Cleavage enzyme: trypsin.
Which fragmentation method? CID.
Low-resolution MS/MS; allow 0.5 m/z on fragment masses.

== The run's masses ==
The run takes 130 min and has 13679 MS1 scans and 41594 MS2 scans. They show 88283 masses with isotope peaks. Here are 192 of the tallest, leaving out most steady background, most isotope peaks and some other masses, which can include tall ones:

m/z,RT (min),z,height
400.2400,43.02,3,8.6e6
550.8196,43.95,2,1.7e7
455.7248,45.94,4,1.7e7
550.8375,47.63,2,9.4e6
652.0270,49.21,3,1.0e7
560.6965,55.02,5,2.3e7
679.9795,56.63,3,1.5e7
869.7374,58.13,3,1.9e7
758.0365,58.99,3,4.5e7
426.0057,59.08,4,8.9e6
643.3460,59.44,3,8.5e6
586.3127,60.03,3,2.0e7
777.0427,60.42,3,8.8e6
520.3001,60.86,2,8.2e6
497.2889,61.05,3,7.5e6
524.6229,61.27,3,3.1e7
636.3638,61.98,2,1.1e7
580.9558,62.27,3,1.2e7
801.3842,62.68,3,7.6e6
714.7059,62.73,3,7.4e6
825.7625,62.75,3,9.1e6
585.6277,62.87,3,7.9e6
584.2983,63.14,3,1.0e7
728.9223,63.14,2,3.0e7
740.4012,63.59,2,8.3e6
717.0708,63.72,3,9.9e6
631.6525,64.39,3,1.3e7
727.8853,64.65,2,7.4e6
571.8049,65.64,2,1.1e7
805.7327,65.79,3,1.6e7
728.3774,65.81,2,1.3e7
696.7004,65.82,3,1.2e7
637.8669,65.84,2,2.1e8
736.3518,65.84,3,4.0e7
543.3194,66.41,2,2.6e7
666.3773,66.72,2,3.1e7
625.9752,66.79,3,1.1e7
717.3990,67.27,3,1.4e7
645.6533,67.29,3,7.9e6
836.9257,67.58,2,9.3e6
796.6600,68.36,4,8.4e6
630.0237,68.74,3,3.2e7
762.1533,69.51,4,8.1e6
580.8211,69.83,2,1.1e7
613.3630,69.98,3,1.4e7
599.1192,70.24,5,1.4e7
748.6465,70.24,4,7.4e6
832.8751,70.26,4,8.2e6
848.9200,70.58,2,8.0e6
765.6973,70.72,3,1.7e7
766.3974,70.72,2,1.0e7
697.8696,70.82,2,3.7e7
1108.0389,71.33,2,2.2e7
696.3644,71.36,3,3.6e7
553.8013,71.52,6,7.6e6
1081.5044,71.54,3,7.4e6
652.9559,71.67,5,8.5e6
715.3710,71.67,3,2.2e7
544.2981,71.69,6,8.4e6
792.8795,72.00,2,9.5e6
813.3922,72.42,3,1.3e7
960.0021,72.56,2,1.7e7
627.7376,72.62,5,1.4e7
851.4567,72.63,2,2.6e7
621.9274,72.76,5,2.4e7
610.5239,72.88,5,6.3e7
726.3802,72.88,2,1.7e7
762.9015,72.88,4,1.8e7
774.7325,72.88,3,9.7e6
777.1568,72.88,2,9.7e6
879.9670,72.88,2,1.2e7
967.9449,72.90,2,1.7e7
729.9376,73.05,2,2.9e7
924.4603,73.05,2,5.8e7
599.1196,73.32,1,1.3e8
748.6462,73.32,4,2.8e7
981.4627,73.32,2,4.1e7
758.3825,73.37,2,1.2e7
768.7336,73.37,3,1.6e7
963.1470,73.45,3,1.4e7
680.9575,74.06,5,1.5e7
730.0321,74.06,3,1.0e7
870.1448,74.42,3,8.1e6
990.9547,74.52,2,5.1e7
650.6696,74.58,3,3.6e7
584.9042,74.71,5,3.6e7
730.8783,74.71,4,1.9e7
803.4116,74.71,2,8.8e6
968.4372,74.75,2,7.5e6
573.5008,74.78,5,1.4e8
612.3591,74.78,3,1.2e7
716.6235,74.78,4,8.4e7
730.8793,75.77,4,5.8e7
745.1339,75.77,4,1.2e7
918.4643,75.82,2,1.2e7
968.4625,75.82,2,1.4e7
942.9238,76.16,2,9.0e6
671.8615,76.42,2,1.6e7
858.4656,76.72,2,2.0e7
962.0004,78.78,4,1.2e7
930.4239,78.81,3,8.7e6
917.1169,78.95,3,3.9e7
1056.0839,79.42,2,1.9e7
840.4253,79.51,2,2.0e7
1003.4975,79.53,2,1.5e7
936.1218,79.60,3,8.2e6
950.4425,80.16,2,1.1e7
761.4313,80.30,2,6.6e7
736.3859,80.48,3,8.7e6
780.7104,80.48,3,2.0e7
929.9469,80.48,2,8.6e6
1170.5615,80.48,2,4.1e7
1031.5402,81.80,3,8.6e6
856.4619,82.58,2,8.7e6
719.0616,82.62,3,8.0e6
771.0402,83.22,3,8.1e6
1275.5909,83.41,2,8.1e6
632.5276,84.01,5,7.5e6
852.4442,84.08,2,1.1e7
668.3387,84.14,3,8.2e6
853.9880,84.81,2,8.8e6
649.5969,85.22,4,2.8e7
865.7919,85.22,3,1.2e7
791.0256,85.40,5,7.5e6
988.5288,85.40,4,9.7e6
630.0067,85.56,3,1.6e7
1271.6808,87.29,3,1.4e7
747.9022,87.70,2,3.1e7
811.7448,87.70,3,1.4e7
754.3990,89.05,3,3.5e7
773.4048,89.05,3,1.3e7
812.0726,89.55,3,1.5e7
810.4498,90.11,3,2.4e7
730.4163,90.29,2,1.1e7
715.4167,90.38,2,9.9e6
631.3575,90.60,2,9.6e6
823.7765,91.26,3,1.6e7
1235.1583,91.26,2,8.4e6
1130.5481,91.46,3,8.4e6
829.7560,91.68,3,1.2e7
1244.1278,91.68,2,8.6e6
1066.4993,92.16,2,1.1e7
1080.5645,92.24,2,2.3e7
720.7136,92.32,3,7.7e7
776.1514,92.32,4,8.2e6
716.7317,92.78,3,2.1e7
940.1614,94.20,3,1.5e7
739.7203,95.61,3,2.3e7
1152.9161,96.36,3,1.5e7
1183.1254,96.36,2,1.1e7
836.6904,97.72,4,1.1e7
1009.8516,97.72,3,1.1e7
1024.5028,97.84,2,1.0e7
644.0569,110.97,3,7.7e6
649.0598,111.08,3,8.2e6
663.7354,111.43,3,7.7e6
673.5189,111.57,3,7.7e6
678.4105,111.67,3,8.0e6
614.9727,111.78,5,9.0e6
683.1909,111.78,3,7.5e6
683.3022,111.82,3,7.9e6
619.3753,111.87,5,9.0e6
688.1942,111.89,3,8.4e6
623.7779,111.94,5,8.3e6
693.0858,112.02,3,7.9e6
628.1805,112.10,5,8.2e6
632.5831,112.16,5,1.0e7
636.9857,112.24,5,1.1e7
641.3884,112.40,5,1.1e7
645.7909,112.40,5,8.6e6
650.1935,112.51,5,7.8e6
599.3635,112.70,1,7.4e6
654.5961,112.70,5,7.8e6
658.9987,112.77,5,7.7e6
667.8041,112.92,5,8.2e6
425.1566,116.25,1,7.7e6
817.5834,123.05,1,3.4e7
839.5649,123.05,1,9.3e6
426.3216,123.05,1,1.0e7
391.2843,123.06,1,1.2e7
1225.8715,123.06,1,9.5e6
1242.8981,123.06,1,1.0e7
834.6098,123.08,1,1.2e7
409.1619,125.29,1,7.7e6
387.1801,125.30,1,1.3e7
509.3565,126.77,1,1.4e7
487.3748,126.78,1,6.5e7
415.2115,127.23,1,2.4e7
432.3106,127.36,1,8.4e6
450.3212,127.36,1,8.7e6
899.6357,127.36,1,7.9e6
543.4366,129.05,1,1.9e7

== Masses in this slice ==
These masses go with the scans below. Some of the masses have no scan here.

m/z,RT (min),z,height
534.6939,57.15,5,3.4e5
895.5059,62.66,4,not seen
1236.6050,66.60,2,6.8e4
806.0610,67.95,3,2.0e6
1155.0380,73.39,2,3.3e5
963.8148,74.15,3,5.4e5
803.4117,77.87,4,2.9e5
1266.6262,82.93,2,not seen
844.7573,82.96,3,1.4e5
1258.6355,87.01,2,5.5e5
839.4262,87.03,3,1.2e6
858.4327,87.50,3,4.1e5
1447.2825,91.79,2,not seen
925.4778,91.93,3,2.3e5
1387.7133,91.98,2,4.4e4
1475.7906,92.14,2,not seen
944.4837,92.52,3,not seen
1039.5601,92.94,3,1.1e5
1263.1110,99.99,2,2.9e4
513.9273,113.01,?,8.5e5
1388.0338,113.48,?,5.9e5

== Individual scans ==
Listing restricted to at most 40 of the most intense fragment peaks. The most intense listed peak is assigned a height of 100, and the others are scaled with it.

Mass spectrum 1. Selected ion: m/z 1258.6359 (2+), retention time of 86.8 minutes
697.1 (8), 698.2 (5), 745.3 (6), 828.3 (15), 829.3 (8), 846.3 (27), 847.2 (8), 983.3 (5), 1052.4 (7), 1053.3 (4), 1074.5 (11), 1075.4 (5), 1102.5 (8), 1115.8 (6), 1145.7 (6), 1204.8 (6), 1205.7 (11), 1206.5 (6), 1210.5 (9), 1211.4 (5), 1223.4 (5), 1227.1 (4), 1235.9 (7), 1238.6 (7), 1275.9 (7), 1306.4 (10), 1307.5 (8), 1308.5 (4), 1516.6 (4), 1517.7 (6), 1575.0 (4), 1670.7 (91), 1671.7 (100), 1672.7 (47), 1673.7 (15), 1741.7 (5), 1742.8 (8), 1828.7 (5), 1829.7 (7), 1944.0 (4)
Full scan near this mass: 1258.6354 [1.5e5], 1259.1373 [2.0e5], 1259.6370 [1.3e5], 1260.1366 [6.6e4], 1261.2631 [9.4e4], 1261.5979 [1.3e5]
Sequence: LSLVC(+57.02)DSAPGPITMDLTGDLEALK (prob. 0.99)
Labelled peaks: 745.3 = y7; 828.3 = b8-H2O or y8-H2O; 846.3 = b8 or y8; 983.3 = b10-NH3; 1052.4 = y20++; 1074.5 = y10; 1075.4 = y10 isotope; 1210.5 = b12; 1211.4 = b12 isotope; 1306.4 = y12; 1307.5 = y12 isotope; 1516.6 = y14; 1670.7 = y16; 1671.7 = y16 isotope; 1741.7 = y17

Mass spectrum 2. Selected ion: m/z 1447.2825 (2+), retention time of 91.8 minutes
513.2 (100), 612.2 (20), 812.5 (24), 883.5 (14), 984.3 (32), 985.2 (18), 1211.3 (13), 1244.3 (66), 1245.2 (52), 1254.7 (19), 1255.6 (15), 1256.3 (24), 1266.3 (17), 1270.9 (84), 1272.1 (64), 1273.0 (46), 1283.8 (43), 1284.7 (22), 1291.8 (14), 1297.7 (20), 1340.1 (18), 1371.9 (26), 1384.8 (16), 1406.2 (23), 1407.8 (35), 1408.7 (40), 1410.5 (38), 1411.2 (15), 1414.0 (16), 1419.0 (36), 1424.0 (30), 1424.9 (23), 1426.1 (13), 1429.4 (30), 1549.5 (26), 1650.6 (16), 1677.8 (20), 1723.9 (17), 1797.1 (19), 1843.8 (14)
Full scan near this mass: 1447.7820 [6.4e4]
Sequence: VGSAADIPINISETDLSLLTATVVPPSGR (prob. 0.90)
Labelled peaks: 513.2 = y5; 612.2 = y6; 812.5 = y8; 883.5 = y9; 984.3 = y10; 985.2 = y10 isotope; 1254.7 = y24++; 1297.7 = y13; 1410.5 = y14; 1797.1 = b18

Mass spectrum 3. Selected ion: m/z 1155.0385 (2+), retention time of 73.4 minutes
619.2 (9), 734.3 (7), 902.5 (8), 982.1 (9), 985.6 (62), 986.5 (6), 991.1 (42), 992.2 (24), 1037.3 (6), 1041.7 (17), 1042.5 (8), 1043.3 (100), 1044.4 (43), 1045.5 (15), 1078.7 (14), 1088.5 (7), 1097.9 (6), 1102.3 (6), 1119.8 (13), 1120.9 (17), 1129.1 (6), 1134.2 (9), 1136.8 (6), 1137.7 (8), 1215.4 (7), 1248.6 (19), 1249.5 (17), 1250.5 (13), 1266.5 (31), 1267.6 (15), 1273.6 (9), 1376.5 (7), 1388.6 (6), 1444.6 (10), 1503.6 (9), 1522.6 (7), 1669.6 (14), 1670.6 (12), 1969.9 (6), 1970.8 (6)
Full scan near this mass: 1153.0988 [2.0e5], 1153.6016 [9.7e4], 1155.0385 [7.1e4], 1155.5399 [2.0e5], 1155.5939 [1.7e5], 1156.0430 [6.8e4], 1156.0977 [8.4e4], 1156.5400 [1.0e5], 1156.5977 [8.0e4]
Sequence: NLTPTIFFC(+57.02)ATPPDDGNLC(+57.02)R (prob. 0.90)
Labelled peaks: 619.2 = y5; 734.3 = y6; 982.1 = y17-H2O++; 991.1 = y17++; 1041.7 = y18++; 1043.3 = y9; 1044.4 = y9 isotope; 1097.9 = y19++; 1215.4 = y11; 1248.6 = b11-H2O; 1266.5 = b11; 1267.6 = b11 isotope; 1522.6 = y13; 1669.6 = y14; 1670.6 = y14 isotope

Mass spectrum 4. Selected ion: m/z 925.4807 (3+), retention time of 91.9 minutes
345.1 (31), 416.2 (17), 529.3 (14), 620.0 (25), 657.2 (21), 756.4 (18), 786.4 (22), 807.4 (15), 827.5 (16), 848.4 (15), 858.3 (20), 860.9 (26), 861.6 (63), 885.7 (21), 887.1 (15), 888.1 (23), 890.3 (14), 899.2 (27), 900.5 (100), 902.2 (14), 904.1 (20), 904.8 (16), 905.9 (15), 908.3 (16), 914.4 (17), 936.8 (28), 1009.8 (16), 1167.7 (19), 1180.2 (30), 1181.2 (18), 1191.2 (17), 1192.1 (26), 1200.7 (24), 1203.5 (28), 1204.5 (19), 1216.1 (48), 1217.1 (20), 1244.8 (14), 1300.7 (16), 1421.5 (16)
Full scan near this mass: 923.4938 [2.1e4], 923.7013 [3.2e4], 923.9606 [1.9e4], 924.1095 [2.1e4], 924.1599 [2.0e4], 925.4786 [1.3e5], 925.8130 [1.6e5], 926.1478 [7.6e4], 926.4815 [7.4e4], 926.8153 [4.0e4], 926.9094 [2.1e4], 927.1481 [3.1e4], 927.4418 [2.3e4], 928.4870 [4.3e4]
Sequence: IYVPQVC(+57.02)EDVFADPLNSAVQLAGLR (prob. 0.90)
Labelled peaks: 345.1 = y3; 416.2 = y4; 529.3 = y5; 620.0 = y12++; 657.2 = y6; 756.4 = y7; 786.4 = y15++; 827.5 = y8; 914.4 = y9; 1009.8 = b18++; 1180.2 = b21++; 1191.2 = y22-H2O++; 1203.5 = b10; 1204.5 = b10 isotope; 1216.1 = b22++; 1300.7 = b24++; 1421.5 = b12

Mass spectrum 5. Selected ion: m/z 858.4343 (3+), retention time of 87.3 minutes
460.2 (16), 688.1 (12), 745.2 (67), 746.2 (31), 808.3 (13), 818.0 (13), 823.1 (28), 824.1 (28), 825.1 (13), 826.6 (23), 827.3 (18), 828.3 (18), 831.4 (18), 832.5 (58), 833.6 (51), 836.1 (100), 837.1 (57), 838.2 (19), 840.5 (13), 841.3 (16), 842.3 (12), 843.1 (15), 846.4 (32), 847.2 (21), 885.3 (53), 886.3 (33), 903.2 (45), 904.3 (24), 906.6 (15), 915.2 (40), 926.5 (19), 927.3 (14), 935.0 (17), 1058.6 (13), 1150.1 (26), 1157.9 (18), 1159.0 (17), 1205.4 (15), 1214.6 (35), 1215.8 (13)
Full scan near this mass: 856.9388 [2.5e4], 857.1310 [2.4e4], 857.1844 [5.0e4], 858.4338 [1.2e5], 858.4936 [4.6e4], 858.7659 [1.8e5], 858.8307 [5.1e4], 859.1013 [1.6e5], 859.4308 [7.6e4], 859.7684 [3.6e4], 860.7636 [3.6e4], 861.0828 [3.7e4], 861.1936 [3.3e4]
Sequence: (+57.02)-LSLVC(+57.02)DSAPGPITMDLTGDLEALK (prob. 0.35)
Labelled peaks: 460.2 = y4; 688.1 = y6; 745.2 = y7 or b6; 808.3 = b15++; 832.5 = b7; 836.1 = y16++; 846.4 = y8; 847.2 = y8 isotope; 885.3 = b8-H2O; 886.3 = b8-H2O isotope; 903.2 = b8; 904.3 = b8 isotope; 915.2 = y18++ or b17++; 1205.4 = y11 or b23-H2O++

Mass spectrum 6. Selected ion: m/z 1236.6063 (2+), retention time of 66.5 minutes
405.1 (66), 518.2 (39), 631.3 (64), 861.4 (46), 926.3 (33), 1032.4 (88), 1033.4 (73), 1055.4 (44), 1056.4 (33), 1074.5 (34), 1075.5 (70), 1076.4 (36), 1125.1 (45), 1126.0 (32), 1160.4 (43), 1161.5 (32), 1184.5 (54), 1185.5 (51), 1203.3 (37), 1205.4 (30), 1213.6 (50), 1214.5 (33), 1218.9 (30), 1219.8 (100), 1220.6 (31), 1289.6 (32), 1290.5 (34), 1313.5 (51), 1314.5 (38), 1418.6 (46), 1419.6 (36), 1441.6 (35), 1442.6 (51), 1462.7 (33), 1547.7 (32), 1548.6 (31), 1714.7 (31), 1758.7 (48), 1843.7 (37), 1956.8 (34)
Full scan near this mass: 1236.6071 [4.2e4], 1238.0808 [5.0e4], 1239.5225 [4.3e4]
Sequence: (+57.02)-LGVLFQPDSFVHGNSGAGNNWAK (prob. 0.20); LGVLFQPDSFVH(+57.02)GNSGAGNNWAK (prob. 0.15)
The peaks do not settle the modification site.
Labelled peaks, assuming the first: 518.2 = y4; 1075.5 = y11; 1076.4 = y11 isotope

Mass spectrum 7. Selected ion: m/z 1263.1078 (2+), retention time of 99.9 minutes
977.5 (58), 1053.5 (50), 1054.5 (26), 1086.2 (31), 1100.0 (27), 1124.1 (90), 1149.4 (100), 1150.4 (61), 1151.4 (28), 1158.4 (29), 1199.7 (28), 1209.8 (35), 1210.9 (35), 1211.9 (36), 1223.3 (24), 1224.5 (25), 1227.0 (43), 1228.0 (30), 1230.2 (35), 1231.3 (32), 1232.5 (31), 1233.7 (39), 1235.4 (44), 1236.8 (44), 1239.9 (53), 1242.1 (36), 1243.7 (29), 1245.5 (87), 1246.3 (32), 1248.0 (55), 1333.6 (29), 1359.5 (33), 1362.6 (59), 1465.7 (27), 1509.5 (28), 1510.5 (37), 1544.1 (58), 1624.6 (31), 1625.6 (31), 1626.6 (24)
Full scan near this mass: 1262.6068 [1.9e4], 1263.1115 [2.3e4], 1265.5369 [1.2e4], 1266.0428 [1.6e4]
Sequence: unidentified

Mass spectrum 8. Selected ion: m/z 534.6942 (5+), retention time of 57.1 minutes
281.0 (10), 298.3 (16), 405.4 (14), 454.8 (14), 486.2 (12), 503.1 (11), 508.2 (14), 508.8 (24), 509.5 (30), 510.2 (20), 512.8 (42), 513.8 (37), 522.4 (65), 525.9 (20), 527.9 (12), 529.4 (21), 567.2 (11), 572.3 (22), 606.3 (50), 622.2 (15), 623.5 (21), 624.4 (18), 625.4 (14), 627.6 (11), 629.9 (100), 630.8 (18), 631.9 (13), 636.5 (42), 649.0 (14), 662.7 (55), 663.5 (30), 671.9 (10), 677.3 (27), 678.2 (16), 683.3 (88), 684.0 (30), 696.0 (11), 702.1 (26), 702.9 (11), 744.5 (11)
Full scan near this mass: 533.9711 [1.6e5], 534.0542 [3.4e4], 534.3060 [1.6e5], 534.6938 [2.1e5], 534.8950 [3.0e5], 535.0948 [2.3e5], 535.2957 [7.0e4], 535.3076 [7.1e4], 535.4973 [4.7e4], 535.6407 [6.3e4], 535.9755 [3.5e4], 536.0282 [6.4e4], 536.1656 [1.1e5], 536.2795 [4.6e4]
Sequence: no reliable match

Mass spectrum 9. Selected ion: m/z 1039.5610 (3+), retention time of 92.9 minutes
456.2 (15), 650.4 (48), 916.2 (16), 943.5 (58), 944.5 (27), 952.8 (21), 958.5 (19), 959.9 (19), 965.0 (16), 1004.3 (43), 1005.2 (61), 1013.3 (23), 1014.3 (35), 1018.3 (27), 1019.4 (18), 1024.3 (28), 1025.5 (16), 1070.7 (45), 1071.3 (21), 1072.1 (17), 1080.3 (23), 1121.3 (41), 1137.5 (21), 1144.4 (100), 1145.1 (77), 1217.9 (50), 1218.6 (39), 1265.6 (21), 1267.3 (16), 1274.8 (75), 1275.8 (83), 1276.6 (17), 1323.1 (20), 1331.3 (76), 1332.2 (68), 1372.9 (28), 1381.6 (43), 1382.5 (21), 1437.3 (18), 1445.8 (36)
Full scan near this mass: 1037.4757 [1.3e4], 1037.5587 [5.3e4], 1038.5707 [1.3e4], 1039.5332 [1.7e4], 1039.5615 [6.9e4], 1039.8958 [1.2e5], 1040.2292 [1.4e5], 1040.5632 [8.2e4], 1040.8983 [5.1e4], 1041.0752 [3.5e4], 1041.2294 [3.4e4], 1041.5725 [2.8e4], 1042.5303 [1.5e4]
Sequence: no confident match

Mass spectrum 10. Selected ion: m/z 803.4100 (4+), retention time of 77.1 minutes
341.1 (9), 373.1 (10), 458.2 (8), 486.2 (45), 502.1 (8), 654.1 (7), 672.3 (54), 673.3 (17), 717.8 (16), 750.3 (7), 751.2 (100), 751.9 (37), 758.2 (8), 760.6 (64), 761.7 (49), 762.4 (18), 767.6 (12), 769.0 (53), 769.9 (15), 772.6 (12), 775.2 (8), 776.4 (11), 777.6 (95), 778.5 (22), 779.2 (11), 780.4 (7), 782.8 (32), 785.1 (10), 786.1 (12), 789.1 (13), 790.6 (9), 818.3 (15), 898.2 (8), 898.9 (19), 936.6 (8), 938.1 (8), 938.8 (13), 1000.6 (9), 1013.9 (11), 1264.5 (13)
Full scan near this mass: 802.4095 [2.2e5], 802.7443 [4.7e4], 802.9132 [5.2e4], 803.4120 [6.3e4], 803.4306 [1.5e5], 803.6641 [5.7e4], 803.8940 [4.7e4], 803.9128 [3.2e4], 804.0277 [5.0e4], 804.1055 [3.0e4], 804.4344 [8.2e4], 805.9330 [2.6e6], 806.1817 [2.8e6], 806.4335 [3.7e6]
Sequence: no confident match

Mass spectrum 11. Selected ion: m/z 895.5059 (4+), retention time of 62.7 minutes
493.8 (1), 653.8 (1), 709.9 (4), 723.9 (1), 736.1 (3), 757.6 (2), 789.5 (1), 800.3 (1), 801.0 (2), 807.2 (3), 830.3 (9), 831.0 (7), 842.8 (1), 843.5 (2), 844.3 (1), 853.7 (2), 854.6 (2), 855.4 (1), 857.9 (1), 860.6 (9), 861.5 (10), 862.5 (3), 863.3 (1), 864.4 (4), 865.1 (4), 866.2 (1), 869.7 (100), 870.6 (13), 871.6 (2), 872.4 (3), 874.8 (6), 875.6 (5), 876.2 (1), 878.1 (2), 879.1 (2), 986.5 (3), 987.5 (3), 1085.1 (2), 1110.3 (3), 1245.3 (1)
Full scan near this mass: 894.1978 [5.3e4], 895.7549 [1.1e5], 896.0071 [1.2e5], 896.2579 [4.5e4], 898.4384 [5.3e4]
Sequence: (+57.02)-IGGIGTVPVGRVETGVLKPGMVVTFAPVNVTTEVK (prob. 0.15); IGGIGTVPVGRVETGVLKPGM(+57.02)VVTFAPVNVTTEVK (prob. 0.10)
The peaks do not settle the modification site.
Labelled peaks, assuming the first: 872.4 = y8-NH3; 986.5 = y9

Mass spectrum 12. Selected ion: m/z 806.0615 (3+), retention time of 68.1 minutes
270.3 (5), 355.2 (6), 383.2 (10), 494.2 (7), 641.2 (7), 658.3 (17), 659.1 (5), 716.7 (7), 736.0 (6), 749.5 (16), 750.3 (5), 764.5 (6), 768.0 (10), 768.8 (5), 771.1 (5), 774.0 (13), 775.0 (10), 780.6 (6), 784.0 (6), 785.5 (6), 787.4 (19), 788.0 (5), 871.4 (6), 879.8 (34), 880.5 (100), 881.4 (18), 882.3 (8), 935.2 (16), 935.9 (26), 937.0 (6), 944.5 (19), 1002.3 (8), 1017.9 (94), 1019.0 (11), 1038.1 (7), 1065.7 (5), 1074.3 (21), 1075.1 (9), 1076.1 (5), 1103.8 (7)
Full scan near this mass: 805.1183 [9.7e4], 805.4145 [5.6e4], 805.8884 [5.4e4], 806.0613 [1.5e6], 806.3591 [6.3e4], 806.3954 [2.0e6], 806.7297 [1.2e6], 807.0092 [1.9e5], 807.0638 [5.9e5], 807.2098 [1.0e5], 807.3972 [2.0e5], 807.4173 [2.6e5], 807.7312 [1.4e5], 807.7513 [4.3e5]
Sequence: LGVLFQPDSFVHGNSGAGN(+0.98)NWAK (prob. 0.30); LGVLFQPDSFVHGNSGAGNN(+0.98)WAK (prob. 0.30); LGVLFQPDSFVHGN(+0.98)SGAGNNWAK (prob. 0.25)
The peaks do not settle the modification site.
Labelled peaks, assuming the first: 270.3 = b3; 355.2 = a4; 383.2 = b4; 641.2 = b6-NH3; 658.3 = b6; 749.5 = y21+++; 774.0 = y15++; 879.8 = y17++; 935.2 = y18-H2O++ or y18-NH3++; 1002.3 = y10-NH3; 1017.9 = y19++; 1074.3 = y20++

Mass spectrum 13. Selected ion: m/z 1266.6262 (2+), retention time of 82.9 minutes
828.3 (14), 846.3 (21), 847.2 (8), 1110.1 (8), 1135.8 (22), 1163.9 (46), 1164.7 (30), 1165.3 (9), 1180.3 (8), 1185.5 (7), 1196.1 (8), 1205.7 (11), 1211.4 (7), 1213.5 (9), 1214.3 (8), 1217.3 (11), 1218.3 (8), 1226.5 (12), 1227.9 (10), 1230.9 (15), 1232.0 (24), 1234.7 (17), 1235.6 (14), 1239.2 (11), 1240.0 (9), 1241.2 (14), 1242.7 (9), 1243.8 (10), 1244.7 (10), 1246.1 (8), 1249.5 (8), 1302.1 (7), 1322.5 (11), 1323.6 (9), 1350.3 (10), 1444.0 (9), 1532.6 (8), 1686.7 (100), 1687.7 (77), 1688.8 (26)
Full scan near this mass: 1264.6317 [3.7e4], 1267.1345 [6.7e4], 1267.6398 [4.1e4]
Relative to scan 1, this peptide measures about 15.98 Da heavier. Moved by the same mass: that scan's y12 to 1322.5, y14 to 1532.6, y16 to 1686.7.
Sequence: LSLVC(+57.02)DSAPGPITM(+15.99)DLTGDLEALK (prob. 0.60)
Labelled peaks: 828.3 = b8-H2O; 846.3 = b8 or y8; 1110.1 = y21++; 1322.5 = y12; 1323.6 = y12 isotope; 1532.6 = y14; 1686.7 = y16; 1687.7 = y16 isotope

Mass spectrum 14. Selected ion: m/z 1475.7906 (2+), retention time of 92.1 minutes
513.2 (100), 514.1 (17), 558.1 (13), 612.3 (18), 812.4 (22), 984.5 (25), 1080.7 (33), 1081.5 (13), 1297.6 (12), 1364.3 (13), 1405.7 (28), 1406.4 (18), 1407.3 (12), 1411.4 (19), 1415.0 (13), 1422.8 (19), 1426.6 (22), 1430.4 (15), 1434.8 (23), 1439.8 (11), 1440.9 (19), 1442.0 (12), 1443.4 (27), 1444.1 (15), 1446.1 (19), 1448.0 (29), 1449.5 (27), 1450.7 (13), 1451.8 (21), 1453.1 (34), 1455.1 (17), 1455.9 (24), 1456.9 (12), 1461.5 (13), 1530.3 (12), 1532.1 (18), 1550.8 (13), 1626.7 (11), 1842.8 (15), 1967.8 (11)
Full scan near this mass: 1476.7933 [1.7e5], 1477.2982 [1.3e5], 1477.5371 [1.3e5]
Sequence: (+57.02)-VGSAADIPINISETDLSLLTATVVPPSGR (prob. 0.30)
Labelled peaks: 513.2 = y5; 514.1 = y5 isotope; 558.1 = b6; 612.3 = y6; 812.4 = y8; 984.5 = y10; 1297.6 = y13; 1626.7 = y16; 1842.8 = y18

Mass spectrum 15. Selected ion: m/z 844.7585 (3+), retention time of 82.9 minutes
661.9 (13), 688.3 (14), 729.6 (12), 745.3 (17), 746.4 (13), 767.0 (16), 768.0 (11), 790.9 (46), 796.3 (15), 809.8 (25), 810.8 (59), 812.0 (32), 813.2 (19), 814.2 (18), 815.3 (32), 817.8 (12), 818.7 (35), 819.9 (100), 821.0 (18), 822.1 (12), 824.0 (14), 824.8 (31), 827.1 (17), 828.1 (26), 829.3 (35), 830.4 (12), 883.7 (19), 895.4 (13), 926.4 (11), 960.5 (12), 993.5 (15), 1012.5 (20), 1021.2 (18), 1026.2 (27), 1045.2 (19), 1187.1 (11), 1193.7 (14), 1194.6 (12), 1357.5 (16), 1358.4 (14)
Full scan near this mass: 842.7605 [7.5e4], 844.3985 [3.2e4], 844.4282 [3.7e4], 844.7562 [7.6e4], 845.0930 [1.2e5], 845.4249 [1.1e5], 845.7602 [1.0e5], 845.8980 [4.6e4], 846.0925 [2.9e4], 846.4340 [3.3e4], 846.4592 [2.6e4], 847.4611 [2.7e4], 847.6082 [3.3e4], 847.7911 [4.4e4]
Sequence: LSLVC(+57.02)DSAPGPITM(+15.99)DLTGDLEALK (prob. 0.60)
Labelled peaks: 661.9 = y12++; 688.3 = y6 or b6; 745.3 = y7; 767.0 = y14++; 1193.7 = b23++

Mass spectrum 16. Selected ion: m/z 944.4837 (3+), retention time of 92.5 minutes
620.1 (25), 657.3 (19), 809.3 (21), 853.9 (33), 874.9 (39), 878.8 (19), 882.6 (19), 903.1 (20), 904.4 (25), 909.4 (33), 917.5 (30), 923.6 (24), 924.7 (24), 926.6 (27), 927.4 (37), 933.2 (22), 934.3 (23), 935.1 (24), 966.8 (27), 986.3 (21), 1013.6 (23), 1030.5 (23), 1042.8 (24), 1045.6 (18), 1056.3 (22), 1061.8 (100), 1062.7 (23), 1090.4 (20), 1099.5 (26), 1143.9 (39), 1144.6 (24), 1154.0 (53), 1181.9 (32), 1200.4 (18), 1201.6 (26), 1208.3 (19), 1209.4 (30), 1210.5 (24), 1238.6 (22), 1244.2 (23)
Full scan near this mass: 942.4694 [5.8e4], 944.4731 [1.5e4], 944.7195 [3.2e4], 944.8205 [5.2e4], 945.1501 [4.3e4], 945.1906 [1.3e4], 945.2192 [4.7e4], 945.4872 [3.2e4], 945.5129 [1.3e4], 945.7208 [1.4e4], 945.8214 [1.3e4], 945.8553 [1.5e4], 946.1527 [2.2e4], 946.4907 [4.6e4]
Sequence: no confident match

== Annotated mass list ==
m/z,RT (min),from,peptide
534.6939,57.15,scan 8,no label
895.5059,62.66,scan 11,(+57.02)-IGGIGTVPVGRVETGVLKPGMVVTFAPVNVTTEVK (only a guess)
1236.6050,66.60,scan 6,(+57.02)-LGVLFQPDSFVHGNSGAGNNWAK (only a guess)
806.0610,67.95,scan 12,LGVLFQPDSFVHGNSGAGN(+0.98)NWAK (site uncertain)
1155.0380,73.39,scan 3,NLTPTIFFC(+57.02)ATPPDDGNLC(+57.02)R
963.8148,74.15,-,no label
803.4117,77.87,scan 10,no label
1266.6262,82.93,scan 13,LSLVC(+57.02)DSAPGPITM(+15.99)DLTGDLEALK (uncertain)
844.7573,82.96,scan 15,LSLVC(+57.02)DSAPGPITM(+15.99)DLTGDLEALK (uncertain)
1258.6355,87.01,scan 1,LSLVC(+57.02)DSAPGPITMDLTGDLEALK
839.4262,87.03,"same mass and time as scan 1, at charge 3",LSLVC(+57.02)DSAPGPITMDLTGDLEALK
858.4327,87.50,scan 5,(+57.02)-LSLVC(+57.02)DSAPGPITMDLTGDLEALK (only a guess)
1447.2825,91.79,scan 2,VGSAADIPINISETDLSLLTATVVPPSGR
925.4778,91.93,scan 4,IYVPQVC(+57.02)EDVFADPLNSAVQLAGLR
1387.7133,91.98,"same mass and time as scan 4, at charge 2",IYVPQVC(+57.02)EDVFADPLNSAVQLAGLR
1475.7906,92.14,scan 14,(+57.02)-VGSAADIPINISETDLSLLTATVVPPSGR (only a guess)
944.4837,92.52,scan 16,no label
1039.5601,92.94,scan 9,no label
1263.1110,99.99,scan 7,no label
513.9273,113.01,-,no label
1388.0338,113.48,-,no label